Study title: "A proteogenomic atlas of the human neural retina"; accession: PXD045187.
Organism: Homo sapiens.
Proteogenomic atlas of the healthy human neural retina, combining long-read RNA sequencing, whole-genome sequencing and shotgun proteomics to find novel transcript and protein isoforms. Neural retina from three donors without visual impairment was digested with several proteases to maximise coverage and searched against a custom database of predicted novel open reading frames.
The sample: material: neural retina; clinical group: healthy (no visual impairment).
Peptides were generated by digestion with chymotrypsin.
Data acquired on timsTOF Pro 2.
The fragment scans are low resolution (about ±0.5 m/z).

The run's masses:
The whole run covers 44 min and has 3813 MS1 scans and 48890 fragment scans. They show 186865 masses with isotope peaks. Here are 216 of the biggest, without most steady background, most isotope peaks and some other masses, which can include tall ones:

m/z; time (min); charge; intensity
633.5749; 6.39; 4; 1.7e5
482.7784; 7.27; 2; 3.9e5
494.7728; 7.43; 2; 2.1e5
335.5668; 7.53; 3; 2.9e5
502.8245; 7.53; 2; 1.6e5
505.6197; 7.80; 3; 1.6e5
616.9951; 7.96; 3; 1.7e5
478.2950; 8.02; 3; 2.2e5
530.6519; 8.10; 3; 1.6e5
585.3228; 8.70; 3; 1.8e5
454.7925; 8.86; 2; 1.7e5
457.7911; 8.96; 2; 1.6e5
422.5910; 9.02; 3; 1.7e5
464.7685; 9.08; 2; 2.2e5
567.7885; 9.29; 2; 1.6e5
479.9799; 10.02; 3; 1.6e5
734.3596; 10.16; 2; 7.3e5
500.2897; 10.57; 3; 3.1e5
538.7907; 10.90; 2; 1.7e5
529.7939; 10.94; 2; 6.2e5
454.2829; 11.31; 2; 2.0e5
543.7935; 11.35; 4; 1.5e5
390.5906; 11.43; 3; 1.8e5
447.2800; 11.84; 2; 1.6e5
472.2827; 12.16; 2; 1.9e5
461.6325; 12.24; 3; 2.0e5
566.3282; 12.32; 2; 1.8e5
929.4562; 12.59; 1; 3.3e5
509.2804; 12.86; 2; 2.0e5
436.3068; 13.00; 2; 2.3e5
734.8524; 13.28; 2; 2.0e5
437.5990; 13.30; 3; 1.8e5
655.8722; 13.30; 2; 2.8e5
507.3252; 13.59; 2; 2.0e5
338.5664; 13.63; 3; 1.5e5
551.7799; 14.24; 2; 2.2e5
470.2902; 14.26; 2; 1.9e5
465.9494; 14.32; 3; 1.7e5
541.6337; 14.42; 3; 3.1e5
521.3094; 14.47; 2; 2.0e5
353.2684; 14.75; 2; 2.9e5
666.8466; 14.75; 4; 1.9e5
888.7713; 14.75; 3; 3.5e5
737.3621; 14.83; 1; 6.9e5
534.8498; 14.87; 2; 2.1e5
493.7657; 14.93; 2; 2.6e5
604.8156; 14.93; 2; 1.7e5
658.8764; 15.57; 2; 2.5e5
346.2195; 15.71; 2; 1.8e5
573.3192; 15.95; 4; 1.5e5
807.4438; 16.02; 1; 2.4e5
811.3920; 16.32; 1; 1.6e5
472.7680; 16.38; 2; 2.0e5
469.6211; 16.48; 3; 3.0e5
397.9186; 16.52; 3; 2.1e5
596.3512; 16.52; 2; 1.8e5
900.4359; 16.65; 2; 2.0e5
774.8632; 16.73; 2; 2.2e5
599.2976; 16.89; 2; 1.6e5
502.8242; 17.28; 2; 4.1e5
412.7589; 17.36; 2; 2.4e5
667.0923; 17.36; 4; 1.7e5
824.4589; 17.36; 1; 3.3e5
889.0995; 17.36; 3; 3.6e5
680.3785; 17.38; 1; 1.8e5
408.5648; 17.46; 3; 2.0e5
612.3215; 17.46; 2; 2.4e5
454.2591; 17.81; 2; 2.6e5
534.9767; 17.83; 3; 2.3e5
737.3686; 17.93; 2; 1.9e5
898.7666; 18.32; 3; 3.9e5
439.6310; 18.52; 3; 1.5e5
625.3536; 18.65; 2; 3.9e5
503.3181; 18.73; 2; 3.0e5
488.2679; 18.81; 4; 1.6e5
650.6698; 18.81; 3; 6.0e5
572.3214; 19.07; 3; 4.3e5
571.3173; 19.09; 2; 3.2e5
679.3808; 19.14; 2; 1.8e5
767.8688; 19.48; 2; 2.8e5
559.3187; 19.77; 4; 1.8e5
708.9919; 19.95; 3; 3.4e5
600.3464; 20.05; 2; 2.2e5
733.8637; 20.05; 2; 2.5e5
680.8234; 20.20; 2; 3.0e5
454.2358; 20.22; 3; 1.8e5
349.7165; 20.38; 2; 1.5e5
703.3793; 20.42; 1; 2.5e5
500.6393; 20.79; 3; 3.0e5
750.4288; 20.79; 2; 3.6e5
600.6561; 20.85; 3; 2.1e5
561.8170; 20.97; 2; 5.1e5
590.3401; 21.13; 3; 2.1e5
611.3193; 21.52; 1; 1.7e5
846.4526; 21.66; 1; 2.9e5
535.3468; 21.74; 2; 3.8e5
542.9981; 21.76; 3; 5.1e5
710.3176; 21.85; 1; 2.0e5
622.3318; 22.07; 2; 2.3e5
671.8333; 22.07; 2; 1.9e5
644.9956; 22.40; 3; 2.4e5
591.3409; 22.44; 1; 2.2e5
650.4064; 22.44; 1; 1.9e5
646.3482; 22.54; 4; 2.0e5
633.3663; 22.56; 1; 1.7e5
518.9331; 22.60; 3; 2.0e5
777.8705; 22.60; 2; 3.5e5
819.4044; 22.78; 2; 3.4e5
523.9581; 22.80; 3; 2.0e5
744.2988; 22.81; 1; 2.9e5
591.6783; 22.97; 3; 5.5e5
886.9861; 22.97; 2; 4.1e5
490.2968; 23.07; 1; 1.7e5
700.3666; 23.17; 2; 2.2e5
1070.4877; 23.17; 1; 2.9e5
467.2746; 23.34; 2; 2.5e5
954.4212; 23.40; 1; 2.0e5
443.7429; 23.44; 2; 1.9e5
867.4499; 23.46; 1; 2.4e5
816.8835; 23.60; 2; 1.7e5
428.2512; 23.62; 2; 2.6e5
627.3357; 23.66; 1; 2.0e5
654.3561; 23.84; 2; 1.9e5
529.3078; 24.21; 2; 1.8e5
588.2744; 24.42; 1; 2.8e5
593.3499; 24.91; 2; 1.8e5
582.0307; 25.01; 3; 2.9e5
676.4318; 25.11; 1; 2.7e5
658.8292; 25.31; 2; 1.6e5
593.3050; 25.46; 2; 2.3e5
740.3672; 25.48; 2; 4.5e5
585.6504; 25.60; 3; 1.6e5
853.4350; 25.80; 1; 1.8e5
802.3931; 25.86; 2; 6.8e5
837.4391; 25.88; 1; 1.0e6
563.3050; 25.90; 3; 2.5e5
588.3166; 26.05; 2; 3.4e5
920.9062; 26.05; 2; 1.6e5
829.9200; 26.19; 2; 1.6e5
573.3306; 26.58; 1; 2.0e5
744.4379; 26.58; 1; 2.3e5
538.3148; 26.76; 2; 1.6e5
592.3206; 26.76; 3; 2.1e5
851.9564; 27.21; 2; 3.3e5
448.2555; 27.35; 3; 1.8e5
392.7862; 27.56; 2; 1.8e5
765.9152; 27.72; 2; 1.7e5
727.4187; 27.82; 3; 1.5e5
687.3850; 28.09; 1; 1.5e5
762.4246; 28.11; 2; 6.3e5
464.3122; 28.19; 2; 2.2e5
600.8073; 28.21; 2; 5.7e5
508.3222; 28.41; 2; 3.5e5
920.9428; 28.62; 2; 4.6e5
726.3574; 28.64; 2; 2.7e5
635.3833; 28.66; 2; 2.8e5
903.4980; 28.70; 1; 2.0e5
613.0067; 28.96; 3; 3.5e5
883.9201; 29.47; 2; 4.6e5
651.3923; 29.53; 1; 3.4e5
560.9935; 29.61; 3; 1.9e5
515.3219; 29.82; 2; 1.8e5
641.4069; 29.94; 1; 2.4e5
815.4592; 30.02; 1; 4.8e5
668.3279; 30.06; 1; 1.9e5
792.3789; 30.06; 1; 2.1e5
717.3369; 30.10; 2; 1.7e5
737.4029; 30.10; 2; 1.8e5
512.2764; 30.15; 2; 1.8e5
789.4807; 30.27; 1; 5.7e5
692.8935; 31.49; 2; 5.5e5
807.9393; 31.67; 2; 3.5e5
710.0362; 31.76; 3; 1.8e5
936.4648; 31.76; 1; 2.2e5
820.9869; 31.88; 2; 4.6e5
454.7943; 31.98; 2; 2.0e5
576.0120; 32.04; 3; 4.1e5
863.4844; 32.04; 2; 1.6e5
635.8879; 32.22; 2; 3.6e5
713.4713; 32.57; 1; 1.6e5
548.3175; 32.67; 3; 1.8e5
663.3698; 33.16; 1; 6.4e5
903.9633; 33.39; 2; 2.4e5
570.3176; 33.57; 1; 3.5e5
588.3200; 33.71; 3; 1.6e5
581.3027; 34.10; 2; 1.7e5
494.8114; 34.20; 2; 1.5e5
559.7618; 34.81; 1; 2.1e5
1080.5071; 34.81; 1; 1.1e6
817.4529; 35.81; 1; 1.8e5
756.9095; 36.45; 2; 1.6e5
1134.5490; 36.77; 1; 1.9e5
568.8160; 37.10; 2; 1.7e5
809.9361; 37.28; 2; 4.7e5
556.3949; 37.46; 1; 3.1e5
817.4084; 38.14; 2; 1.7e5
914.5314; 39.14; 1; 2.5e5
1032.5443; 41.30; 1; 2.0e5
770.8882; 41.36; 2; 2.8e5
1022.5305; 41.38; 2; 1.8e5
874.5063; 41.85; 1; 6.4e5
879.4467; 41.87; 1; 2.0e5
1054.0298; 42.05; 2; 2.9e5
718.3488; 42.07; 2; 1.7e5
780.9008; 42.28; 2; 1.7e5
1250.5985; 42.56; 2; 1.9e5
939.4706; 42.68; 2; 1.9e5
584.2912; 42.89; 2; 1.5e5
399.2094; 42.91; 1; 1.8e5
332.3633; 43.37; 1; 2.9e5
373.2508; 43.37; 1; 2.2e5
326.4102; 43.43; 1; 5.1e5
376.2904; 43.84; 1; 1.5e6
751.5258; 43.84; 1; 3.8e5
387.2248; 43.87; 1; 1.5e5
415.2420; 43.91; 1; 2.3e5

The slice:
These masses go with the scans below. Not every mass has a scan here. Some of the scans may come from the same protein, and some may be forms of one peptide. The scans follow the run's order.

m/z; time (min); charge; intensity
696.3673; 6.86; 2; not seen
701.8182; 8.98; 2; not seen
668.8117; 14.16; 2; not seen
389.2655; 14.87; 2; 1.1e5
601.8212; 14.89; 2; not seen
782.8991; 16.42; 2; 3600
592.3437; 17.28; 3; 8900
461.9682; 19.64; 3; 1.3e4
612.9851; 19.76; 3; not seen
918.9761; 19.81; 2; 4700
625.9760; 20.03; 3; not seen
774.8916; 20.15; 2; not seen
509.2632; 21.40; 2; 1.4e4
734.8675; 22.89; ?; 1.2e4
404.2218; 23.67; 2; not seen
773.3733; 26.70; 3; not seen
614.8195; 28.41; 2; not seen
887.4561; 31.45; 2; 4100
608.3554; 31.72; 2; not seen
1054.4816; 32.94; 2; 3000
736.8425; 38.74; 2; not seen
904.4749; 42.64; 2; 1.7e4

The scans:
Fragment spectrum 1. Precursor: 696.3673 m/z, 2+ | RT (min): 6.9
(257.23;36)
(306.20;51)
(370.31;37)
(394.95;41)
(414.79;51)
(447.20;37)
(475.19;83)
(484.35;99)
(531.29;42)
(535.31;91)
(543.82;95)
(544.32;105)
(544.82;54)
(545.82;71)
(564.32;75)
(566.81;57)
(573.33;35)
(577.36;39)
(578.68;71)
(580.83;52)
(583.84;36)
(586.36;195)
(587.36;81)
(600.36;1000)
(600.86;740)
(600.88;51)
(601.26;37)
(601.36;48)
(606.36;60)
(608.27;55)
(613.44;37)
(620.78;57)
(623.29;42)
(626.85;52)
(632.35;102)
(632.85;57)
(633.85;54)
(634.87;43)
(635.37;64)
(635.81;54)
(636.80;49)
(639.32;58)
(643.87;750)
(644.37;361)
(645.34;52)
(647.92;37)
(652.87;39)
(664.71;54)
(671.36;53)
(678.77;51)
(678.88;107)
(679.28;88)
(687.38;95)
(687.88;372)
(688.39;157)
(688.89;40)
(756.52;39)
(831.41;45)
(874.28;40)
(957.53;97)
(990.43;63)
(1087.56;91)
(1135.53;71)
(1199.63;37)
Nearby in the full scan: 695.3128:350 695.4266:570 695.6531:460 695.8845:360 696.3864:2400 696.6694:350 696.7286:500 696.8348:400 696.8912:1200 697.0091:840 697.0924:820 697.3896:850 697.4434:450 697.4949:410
Peaks accounted for:
306.20,y3
564.32,y5
679.28,y6
1135.53,y10
632.35,y11(2+)
257.23,b2
370.31,b3
484.35,b4
957.53,b8
543.82,b9(2+)
1199.63,b10
600.36,b10(2+)
643.87,b11(2+)
687.38,prec-18(2+)
Peptide candidates:
1. KKLNKTDEEISS [0.99]
Source protein: Syntaxin-binding protein 1 (STXBP1, P61764)

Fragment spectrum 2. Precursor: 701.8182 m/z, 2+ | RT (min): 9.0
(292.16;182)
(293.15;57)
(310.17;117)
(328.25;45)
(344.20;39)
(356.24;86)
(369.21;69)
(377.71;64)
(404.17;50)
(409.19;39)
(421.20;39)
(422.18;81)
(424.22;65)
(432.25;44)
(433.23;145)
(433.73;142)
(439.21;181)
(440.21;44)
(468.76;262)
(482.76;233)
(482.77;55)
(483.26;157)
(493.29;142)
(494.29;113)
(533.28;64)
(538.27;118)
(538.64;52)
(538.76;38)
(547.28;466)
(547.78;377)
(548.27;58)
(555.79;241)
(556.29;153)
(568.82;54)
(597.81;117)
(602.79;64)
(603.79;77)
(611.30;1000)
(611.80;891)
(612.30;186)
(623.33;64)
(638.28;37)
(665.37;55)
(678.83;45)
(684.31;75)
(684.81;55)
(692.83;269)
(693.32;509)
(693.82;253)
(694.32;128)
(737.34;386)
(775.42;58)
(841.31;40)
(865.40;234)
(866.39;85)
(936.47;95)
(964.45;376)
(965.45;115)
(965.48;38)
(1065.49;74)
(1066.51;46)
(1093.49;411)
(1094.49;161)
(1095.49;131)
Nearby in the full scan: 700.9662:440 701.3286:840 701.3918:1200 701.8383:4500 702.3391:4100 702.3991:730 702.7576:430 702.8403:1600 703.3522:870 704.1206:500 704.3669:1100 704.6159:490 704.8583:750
Peaks accounted for:
310.17,y2
439.21,y3
538.27,y4
356.24,b3
493.29,b4
737.34,b6
865.40,b7
433.23,b7(2+)
964.45,b8
482.76,b8(2+)
1093.49,b9
547.28,b9(2+)
611.30,b10(2+)
292.16,y2-18
421.20,y3-18
422.18,y3-17
328.25,a3
936.47,a8
1065.49,a9
692.83,prec-18(2+)
440.21,y3 isotope
866.39,b7 isotope
965.45,b8 isotope
1094.49,b9 isotope
Peptide candidates:
1. RAQHEDQVEQY [0.99]
Source protein: Prelamin-A/C (LMNA, P02545)

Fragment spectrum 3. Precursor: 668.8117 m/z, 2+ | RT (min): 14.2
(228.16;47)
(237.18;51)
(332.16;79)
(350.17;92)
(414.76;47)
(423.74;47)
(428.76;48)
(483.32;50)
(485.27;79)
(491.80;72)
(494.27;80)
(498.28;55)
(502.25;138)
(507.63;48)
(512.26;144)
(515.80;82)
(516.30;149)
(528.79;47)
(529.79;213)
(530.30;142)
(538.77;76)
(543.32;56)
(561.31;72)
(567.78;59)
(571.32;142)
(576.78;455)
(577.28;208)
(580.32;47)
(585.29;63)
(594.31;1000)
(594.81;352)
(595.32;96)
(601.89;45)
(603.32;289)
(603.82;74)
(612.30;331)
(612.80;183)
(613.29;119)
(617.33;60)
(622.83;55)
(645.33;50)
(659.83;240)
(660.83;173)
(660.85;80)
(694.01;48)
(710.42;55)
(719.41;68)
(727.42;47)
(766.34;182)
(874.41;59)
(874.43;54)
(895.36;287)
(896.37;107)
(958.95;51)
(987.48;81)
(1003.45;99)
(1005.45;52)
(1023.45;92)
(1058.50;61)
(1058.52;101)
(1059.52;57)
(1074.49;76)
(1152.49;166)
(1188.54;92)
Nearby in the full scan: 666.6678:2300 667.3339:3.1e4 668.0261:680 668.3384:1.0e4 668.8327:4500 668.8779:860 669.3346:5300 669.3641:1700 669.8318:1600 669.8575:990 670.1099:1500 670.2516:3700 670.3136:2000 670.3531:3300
Peaks accounted for:
350.17,y3
766.34,y6
895.36,y7
1023.45,y8
512.26,y8(2+)
1152.49,y9
576.78,y9(2+)
612.30,y10(2+)
571.32,b5
727.42,b6
987.48,b8
494.27,b8(2+)
1058.52,b9
529.79,b9(2+)
594.31,b10(2+)
332.16,y3-18
1005.45,y8-18
603.32,y10-18(2+)
710.42,b6-17
543.32,a5
659.83,prec-18(2+)
896.37,y7 isotope
1059.52,b9 isotope
Peptide candidates:
1. LAEKEREMAEM [0.99]
Source protein: Prelamin-A/C (LMNA, P02545)

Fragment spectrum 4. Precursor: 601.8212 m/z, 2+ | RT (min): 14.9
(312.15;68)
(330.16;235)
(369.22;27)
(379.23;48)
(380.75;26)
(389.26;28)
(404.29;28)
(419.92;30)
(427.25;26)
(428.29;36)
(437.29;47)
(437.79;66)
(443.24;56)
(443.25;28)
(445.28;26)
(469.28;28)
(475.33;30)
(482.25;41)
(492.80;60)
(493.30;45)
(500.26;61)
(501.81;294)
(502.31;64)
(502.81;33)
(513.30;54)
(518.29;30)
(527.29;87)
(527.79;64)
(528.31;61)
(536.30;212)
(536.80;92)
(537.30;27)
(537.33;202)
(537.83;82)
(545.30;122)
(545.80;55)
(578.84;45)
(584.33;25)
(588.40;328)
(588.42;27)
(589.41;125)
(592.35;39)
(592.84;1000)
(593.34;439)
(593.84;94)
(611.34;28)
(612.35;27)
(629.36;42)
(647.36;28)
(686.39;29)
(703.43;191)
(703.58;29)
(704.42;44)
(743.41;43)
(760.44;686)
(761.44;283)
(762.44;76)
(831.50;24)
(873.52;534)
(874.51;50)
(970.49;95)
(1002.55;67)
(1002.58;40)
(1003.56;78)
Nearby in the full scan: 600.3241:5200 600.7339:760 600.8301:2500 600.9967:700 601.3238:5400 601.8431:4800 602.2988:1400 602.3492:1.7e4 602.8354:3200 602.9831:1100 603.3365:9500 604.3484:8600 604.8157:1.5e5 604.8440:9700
Peaks accounted for:
588.40,y5
703.43,y6
760.44,y7
873.52,y8
1002.55,y9
501.81,y9(2+)
330.16,b3
443.24,b4
500.26,b5
970.49,b9
536.30,b10(2+)
743.41,y7-17
312.15,b3-18
482.25,b5-18
592.84,prec-18(2+)
761.44,y7 isotope
874.51,y8 isotope
Peptide candidates:
1. EAELGDARKTL [0.99]
Source protein: Prelamin-A/C (LMNA, P02545)

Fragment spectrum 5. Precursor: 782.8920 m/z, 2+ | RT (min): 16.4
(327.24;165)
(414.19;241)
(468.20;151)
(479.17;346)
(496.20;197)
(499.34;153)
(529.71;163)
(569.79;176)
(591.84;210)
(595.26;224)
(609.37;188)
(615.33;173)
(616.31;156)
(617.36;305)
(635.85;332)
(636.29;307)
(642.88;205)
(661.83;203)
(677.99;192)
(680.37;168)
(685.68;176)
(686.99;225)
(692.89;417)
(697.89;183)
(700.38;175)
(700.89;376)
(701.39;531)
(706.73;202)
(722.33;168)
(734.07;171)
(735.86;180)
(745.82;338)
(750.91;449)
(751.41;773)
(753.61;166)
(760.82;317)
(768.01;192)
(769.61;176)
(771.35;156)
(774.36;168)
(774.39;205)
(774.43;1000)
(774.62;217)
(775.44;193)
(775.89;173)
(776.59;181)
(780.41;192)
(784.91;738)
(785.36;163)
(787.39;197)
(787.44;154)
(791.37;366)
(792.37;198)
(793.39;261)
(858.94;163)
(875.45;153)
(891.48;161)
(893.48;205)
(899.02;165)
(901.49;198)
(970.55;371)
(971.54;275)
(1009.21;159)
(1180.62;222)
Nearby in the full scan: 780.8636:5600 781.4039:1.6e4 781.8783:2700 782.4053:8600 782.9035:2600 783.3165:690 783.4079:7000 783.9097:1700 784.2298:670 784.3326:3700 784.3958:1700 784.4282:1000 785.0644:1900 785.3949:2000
Peaks accounted for:
496.20,y4
595.26,y5
791.37,y7
697.89,y12(2+)
327.24,b3
970.55,b9
479.17,y4-17
1180.62,b11-17
792.37,y7 isotope
971.54,b9 isotope
Peptide candidates:
1. IGRKFGDPVVQSDM(+15.99) [0.99]
Source protein: Heat shock 70 kDa protein 1A (HSPA1A, P0DMV8)

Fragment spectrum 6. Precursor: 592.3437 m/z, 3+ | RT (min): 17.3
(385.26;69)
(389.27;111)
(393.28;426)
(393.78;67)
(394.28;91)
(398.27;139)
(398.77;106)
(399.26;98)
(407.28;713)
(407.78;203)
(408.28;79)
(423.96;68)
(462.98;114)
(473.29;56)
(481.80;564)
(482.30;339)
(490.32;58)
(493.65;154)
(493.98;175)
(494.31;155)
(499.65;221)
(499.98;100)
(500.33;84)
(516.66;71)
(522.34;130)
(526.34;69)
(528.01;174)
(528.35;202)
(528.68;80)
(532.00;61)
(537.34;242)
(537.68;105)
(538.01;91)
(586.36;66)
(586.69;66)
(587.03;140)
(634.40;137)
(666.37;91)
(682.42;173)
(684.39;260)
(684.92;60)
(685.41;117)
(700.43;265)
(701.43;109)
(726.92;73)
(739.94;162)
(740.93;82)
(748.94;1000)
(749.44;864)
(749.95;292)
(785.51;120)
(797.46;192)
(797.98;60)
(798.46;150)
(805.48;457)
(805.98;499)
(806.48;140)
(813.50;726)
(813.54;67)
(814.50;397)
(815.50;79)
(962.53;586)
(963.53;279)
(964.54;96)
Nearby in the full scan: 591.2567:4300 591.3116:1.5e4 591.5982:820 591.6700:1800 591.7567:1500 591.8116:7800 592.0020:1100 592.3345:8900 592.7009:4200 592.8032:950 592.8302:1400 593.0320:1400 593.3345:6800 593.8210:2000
Peaks accounted for:
407.28,y3
962.53,y8
481.80,y8(2+)
398.27,b3
700.43,b6
813.50,b7
634.40,b11(2+)
684.92,b12(2+)
748.94,b13(2+)
805.48,b14(2+)
389.27,y3-18
490.32,y4-18
494.31,b4-18
682.42,b6-18
701.43,b6 isotope
963.53,y8 isotope
Peptide candidates:
1. IKRNSTIPTKQTQIF [0.99]
Source protein: Heat shock 70 kDa protein 1A (HSPA1A, P0DMV8) (or a close relative)

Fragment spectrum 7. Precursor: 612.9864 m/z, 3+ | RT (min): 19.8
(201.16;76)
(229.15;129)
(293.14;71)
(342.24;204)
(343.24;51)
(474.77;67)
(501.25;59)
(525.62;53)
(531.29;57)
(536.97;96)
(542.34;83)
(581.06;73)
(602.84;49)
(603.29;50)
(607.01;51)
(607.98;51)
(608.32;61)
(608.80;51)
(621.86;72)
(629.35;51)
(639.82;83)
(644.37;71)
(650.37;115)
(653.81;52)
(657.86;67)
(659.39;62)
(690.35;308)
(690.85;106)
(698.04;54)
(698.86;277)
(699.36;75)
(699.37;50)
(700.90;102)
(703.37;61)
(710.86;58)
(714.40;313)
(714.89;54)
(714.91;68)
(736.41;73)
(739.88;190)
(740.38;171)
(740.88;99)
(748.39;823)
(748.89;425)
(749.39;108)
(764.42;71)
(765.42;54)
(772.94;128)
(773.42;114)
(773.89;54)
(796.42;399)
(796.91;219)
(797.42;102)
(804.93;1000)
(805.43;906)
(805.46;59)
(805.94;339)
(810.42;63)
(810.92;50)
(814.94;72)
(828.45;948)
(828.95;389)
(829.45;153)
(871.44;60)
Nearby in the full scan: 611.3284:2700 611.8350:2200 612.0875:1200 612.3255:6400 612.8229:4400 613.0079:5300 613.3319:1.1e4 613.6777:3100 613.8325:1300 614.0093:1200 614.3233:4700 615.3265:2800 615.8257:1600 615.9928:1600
Peaks accounted for:
810.42,y7
698.86,y12(2+)
748.39,y13(2+)
804.93,y14(2+)
536.97,y14(3+)
229.15,b2
342.24,b3
542.34,b5
764.42,b14(2+)
828.45,b15(2+)
293.14,y2-17
201.16,a2
Peptide candidates:
1. DILVTKDNQTRSVGQY [0.90]
Source protein: cAMP-dependent protein kinase type II-alpha regulatory subunit (PRKAR2A, P13861)

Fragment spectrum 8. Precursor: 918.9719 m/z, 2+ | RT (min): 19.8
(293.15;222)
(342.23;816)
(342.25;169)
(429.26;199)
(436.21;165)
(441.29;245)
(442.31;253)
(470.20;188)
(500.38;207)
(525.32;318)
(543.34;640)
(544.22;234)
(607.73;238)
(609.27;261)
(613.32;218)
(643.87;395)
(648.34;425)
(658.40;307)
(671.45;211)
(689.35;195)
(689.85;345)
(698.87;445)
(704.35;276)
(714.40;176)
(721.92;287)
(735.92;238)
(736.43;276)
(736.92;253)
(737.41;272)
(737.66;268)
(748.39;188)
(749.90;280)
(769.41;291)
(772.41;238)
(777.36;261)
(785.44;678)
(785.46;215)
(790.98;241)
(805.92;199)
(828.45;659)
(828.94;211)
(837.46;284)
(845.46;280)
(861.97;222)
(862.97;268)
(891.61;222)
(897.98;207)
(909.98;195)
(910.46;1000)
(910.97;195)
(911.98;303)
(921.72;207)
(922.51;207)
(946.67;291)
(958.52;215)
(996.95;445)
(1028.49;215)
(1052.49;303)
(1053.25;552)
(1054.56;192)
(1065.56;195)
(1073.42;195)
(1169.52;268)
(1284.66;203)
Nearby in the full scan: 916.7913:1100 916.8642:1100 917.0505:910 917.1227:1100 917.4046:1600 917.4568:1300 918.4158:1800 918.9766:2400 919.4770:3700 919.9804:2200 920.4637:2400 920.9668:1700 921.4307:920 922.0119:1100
Same neutral mass as scan 7, at another charge and at about the same time. Recurring here: scan 7's b3, b15(2+), y12(2+) and y13(2+).
Peaks accounted for:
1052.49,y9
648.34,y11(2+)
698.87,y12(2+)
748.39,y13(2+)
342.23,b3
441.29,b4
785.44,b7
1284.66,b11
828.45,b15(2+)
293.15,y2-17
910.46,prec-18(2+)
Peptide candidates:
1. DILVTKDNQTRSVGQY [0.99]
Source protein: cAMP-dependent protein kinase type II-alpha regulatory subunit (PRKAR2A, P13861)

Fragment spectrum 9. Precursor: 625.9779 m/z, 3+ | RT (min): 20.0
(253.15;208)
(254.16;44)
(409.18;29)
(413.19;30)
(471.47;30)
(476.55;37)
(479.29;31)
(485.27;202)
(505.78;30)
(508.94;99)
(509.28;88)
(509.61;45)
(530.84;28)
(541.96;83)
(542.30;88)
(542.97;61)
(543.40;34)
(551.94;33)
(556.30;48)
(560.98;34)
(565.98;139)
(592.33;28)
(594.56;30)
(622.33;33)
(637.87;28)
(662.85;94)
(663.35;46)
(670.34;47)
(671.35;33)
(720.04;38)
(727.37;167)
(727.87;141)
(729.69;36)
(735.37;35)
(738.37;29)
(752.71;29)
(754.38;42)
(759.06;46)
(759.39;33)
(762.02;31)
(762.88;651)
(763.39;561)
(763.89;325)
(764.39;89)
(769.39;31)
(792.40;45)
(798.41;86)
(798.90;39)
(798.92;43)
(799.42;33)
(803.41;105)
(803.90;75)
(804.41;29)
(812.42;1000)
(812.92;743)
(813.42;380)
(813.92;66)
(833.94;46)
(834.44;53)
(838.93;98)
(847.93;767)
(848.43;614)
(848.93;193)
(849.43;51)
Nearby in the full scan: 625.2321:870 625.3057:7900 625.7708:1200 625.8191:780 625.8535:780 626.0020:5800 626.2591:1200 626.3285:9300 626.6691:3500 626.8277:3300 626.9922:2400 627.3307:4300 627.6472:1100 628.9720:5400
Peaks accounted for:
253.15,y2
556.30,b5
670.34,b6
798.41,b7
662.85,b12(2+)
727.37,b13(2+)
485.27,b13(3+)
762.88,b14(2+)
508.94,b14(3+)
812.42,b15(2+)
542.30,b15(3+)
847.93,b16(2+)
565.98,b16(3+)
803.41,b15-18(2+)
838.93,b16-18(2+)
Peptide candidates:
1. NGRDLNKSINPDEAVAY [0.99]
Source protein: Heat shock 70 kDa protein 1A (HSPA1A, P0DMV8) (or a close relative)

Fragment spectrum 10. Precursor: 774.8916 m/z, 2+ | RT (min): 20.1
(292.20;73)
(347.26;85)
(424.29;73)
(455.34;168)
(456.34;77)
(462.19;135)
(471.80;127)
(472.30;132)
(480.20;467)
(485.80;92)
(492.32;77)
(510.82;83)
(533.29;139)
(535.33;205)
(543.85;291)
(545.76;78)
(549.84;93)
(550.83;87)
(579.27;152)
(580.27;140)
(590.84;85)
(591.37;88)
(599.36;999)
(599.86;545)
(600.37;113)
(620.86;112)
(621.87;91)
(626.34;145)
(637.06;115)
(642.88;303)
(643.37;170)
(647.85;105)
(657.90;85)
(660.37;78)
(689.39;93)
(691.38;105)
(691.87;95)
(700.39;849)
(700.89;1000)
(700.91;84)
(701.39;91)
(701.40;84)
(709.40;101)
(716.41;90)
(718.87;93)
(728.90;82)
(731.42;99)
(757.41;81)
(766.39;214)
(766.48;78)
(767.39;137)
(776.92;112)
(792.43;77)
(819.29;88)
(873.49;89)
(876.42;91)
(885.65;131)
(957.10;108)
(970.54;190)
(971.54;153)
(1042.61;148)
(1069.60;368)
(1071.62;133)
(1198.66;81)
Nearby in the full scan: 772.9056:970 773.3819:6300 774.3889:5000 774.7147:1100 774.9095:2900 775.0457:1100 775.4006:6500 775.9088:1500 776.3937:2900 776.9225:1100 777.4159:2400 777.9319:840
Against scan 5, this peptide measures about 16.00 Da lighter. Shared peaks include that scan's b9. Shifted by that mass: scan 5's y4 to 480.20, y5 to 579.27.
Peaks accounted for:
480.20,y4
579.27,y5
455.34,b4
970.54,b9
1069.60,b10
599.36,b11(2+)
642.88,b12(2+)
700.39,b13(2+)
462.19,y4-18
660.37,y6-18
757.41,b7-17 or y7-18
Peptide candidates:
1. IGRKFGDPVVQSDM [0.99]
Source protein: Heat shock 70 kDa protein 1A (HSPA1A, P0DMV8)

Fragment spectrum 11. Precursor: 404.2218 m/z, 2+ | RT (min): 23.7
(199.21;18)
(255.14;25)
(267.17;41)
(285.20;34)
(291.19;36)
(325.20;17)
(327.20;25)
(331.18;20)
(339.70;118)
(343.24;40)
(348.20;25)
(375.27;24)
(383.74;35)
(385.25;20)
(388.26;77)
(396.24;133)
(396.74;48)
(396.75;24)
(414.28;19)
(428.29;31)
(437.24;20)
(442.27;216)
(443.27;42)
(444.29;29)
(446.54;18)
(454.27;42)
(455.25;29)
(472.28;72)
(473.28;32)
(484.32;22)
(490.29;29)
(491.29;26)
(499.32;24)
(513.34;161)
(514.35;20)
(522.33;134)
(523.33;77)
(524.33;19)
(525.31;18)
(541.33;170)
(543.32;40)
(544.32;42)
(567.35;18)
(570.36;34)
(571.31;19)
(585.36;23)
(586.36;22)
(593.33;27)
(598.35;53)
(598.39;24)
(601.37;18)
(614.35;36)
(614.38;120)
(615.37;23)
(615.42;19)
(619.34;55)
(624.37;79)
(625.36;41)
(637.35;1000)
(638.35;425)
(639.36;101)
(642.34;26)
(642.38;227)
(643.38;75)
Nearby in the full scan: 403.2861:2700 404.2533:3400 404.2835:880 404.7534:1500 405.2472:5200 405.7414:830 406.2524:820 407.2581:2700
Peaks accounted for:
267.17,y2
522.33,y4
637.35,y5
442.27,b4
541.33,b5
642.38,b6
348.20,y3-18
619.34,y5-18
624.37,b6-18
513.34,a5
614.38,a6
443.27,b4 isotope
638.35,y5 isotope
643.38,b6 isotope
Peptide candidates:
1. GLDRVTF [0.99]
Source protein: cAMP-dependent protein kinase type II-alpha regulatory subunit (PRKAR2A, P13861) (or a close relative)

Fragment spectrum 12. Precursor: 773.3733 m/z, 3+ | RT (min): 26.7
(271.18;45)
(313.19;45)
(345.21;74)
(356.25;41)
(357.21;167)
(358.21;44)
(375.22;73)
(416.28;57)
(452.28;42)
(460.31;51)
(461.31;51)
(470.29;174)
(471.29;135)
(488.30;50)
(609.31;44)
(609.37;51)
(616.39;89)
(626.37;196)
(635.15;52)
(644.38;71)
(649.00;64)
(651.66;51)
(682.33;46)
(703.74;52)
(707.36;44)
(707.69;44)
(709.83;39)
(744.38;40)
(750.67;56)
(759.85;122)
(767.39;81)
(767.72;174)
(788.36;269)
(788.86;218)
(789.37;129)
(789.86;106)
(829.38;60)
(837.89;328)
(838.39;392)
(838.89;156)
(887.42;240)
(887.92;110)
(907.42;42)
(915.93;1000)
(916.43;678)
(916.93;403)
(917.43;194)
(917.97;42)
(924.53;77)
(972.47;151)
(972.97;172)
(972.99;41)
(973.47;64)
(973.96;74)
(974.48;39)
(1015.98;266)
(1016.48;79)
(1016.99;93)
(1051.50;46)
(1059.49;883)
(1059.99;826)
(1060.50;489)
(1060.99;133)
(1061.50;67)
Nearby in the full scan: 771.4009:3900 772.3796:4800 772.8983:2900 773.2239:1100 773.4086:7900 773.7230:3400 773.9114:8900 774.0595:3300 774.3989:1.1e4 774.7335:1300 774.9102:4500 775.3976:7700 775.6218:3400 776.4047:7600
Peaks accounted for:
313.19,y2
759.85,y13(2+)
788.36,y14(2+)
837.89,y15(2+)
887.42,y16(2+)
915.93,y17(2+)
972.97,y18(2+)
1015.98,y19(2+)
1059.49,y20(2+)
375.22,b4
488.30,b5
644.38,b7
357.21,b4-18
470.29,b5-18
626.37,b7-18
616.39,a7
767.72,prec-18(3+)
358.21,b4-18 isotope
Peptide candidates:
1. SISSIGVVGTAEDNRSHSAHFF [0.99]
Source protein: D-dopachrome decarboxylase (DDT, P30046) (or a close relative)

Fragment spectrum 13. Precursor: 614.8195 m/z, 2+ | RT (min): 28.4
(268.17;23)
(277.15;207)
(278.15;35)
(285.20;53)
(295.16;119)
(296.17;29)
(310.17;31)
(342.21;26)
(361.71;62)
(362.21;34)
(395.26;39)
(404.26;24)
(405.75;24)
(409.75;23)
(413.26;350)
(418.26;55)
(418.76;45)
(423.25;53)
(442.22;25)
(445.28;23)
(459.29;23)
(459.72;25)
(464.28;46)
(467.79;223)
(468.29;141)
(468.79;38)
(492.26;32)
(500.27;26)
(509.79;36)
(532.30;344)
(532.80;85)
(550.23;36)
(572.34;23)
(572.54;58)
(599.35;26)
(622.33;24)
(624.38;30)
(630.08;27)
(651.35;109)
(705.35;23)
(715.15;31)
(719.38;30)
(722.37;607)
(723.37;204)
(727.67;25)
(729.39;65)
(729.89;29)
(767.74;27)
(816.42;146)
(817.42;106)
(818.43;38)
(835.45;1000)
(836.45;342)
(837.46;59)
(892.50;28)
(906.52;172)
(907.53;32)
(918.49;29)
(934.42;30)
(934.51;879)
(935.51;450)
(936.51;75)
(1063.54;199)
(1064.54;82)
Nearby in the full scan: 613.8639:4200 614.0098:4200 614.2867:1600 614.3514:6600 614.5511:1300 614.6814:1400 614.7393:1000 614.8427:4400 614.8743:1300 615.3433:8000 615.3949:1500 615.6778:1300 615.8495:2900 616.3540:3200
Peaks accounted for:
295.16,y2
622.33,y5
719.38,y6
816.42,y7
285.20,b2
413.26,b3
722.37,b6
835.45,b7
934.51,b8
467.79,b8(2+)
1063.54,b9
532.30,b9(2+)
277.15,y2-18
268.17,b2-17
395.26,b3-18
492.26,b4-18
705.35,b6-17
906.52,a8
723.37,b6 isotope
836.45,b7 isotope
935.51,b8 isotope
1064.54,b9 isotope
Peptide candidates:
1. RQQPPDLVEF [0.99]
Source protein: cAMP-dependent protein kinase type II-alpha regulatory subunit (PRKAR2A, P13861)

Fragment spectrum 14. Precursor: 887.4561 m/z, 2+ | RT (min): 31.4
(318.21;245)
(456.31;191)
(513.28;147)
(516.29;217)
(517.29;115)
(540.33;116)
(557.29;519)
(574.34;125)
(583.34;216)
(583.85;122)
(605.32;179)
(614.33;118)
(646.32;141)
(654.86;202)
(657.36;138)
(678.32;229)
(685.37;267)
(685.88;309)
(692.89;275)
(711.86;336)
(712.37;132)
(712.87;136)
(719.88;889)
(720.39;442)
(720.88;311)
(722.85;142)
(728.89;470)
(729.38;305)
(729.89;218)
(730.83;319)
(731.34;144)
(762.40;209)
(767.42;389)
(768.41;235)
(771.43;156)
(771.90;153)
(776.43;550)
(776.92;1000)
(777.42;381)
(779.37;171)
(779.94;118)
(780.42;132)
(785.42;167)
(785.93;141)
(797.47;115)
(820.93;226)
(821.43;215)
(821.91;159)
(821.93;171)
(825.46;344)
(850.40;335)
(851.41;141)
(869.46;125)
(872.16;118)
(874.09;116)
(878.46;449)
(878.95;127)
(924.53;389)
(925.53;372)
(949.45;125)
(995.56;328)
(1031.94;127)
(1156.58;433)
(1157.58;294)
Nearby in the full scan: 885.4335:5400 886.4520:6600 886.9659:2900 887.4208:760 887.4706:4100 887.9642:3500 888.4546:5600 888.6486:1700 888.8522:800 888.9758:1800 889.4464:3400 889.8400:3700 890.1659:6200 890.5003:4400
Peaks accounted for:
318.21,y2
678.32,y6
779.37,y7
850.40,y8
949.45,y9
779.94,y15(2+)
540.33,b5
712.37,b7
825.46,b8
924.53,b9
995.56,b10
728.89,b15(2+)
583.34,a6
797.47,a8
878.46,prec-18(2+)
851.41,y8 isotope
Peptide candidates:
1. NTPRAATIVATSEGSLW [0.99]
Source protein: cAMP-dependent protein kinase type II-alpha regulatory subunit (PRKAR2A, P13861)

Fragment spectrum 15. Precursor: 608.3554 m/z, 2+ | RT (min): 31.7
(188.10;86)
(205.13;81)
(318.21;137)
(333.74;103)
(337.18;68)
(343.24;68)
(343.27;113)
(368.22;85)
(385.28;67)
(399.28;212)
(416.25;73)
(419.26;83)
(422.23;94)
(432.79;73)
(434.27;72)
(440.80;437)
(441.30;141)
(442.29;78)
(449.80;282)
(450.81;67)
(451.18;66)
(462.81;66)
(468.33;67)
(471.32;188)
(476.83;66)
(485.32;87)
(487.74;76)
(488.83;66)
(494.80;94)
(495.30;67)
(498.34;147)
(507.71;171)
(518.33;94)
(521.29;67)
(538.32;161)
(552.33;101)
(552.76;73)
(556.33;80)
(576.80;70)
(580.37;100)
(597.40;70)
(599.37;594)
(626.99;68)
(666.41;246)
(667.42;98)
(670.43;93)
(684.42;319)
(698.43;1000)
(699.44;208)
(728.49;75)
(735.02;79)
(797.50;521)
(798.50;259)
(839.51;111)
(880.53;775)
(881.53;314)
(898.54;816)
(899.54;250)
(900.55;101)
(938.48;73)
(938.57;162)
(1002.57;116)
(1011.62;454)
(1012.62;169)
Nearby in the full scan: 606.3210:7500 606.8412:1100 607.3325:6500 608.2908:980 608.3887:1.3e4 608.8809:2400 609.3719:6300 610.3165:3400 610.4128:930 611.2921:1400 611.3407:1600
Peaks accounted for:
205.13,y1
318.21,y2
419.26,y3
518.33,y4
343.27,b3
471.32,b5
698.43,b7
797.50,b8
399.28,b8(2+)
898.54,b9
449.80,b9(2+)
1011.62,b10
188.10,y1-17
728.49,y6-17
880.53,b9-18
670.43,a7
699.44,b7 isotope
798.50,b8 isotope
881.53,b9-18 isotope
899.54,b9 isotope
1012.62,b10 isotope
Peptide candidates:
1. TLKAGQVVTIW [0.90]
2. VLKAGQTVTIW [0.05]
Different peptides fit this precursor.
Source protein: Prelamin-A/C (LMNA, P02545)

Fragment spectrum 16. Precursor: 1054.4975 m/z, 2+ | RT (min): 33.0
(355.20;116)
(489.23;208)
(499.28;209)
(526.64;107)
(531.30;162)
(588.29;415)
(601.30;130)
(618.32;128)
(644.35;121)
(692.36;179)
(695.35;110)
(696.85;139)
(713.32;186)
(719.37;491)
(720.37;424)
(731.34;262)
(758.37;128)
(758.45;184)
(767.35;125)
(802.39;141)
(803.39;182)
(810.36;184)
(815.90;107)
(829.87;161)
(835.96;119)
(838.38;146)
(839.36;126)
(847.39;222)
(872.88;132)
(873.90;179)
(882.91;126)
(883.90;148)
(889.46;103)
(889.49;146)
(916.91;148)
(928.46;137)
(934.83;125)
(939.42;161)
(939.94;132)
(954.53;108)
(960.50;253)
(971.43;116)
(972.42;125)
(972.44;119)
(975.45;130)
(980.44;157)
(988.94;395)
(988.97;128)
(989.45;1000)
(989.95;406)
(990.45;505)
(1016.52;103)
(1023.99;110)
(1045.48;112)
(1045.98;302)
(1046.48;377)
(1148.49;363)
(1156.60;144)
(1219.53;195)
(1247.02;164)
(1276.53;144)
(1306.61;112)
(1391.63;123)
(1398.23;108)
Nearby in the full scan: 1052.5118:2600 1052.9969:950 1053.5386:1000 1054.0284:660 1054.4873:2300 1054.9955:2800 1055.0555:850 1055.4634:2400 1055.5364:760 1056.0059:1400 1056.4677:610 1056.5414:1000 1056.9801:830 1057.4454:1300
Peaks accounted for:
531.30,y5
618.32,y6
719.37,y7
889.49,y9
960.50,y10
1306.61,y13
731.34,b6
802.39,b7
1148.49,b10
1219.53,b11
1276.53,b12
989.45,b19(2+)
601.30,y6-17
713.32,b6-18
1045.98,prec-18(2+)
1046.48,prec-17(2+)
Peptide candidates:
1. KLNEDMAC(+57.02)SVAGITSDANVL [0.99]
Source protein: Proteasome subunit alpha type-4 (PSMA4, P25789)

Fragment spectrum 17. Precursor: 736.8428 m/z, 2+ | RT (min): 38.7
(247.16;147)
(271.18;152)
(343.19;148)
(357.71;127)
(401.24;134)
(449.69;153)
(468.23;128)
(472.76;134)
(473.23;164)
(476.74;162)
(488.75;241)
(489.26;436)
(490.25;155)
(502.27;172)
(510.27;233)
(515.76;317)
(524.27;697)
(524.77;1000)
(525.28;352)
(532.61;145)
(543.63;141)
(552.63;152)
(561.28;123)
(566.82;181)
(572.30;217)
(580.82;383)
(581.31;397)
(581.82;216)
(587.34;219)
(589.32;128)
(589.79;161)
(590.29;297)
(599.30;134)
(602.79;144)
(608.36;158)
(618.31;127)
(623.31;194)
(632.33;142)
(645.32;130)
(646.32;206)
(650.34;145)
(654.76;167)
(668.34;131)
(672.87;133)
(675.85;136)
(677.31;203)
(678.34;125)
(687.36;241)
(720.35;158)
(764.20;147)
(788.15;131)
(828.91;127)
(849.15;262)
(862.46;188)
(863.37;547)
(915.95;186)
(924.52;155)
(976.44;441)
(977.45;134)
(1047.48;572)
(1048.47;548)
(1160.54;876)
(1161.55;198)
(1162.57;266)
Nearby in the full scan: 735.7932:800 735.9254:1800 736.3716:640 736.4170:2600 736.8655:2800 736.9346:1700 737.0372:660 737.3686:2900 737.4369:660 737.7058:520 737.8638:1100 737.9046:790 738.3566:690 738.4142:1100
Peaks accounted for:
677.31,b6
863.37,b8
976.44,b9
1047.48,b10
524.27,b10(2+)
1160.54,b11
580.82,b11(2+)
502.27,a5
977.45,b9 isotope
1161.55,b11 isotope
Peptide candidates:
1. DNRGSFGELALMY [0.98]
Source protein: cAMP-dependent protein kinase type II-alpha regulatory subunit (PRKAR2A, P13861) (or a close relative)

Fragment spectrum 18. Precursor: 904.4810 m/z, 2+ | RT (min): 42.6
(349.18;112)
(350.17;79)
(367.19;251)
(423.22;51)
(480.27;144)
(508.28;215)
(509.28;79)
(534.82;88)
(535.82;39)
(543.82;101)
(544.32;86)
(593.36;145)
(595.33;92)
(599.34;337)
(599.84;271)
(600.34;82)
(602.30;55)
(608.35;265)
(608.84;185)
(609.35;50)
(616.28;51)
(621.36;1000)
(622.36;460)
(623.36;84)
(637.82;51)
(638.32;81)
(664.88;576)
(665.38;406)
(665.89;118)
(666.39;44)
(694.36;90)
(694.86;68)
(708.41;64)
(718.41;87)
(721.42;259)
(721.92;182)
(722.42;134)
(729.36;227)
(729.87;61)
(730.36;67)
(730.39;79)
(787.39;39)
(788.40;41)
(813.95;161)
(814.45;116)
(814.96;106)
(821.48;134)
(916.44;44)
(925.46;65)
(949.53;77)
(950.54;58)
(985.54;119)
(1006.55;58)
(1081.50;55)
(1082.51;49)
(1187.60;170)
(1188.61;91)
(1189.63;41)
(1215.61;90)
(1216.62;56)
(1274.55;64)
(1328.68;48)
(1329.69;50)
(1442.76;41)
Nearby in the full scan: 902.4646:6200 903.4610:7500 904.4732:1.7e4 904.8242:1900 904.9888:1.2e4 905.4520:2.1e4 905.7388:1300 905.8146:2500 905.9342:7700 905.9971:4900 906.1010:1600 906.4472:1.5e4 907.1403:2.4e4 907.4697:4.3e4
Peaks accounted for:
367.19,y3
480.27,y4
593.36,y5
722.42,y6
1187.60,y11
508.28,b4
621.36,b5
718.41,b6
985.54,b9
543.82,b10(2+)
1215.61,b11
608.35,b11(2+)
1328.68,b12
664.88,b12(2+)
721.42,b13(2+)
813.95,b15(2+)
349.18,y3-18
599.34,b11-18(2+)
787.39,a7
509.28,b4 isotope
622.36,b5 isotope
1188.61,y11 isotope
1216.62,b11 isotope
1329.69,b12 isotope
Peptide candidates:
1. (+42.01)-SHIQIPPGLTELLQGY [0.99]
Source protein: cAMP-dependent protein kinase type II-alpha regulatory subunit (PRKAR2A, P13861)

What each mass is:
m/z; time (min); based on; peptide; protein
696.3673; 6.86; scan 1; KKLNKTDEEISS; STXBP1
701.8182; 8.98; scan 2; RAQHEDQVEQY; LMNA
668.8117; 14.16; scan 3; LAEKEREMAEM; LMNA
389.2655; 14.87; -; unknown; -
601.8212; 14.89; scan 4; EAELGDARKTL; LMNA
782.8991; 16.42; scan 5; IGRKFGDPVVQSDM(+15.99); HSPA1A
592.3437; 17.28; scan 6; IKRNSTIPTKQTQIF; HSPA1A (or a close relative)
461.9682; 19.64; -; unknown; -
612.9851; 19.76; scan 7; DILVTKDNQTRSVGQY; PRKAR2A
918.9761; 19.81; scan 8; DILVTKDNQTRSVGQY; PRKAR2A
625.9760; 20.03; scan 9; NGRDLNKSINPDEAVAY; HSPA1A (or a close relative)
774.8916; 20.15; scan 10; IGRKFGDPVVQSDM; HSPA1A
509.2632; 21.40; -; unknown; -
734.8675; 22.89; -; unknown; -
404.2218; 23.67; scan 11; GLDRVTF; PRKAR2A (or a close relative)
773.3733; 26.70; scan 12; SISSIGVVGTAEDNRSHSAHFF; DDT (or a close relative)
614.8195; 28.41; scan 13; RQQPPDLVEF; PRKAR2A
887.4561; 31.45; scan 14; NTPRAATIVATSEGSLW; PRKAR2A
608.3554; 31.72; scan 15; TLKAGQVVTIW; LMNA
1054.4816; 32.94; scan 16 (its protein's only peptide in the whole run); KLNEDMAC(+57.02)SVAGITSDANVL; PSMA4 (rests on one peptide)
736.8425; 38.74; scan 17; DNRGSFGELALMY; PRKAR2A (or a close relative)
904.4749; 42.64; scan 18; (+42.01)-SHIQIPPGLTELLQGY; PRKAR2A

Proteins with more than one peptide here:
- Scans 2, 3, 4 and 15: 4 peptides of Prelamin-A/C (LMNA, P02545). These scans cover residues 82-92, 249-259, 338-348 and 488-498 of its 664 residues.
- Scans 5, 6, 9 and 10: 3 peptides of Heat shock 70 kDa protein 1A (HSPA1A, P0DMV8). These scans cover residues 74-87, 355-371 and 414-428 of its 641 residues. 2 of the peptides could also come from a close relative.
- Scans 7, 8, 11, 13, 14, 17 and 18: 6 peptides of cAMP-dependent protein kinase type II-alpha regulatory subunit (PRKAR2A, P13861). These scans cover residues 2-17, 23-32 and 185-237 of its 404 residues. 2 of the peptides could also come from a close relative.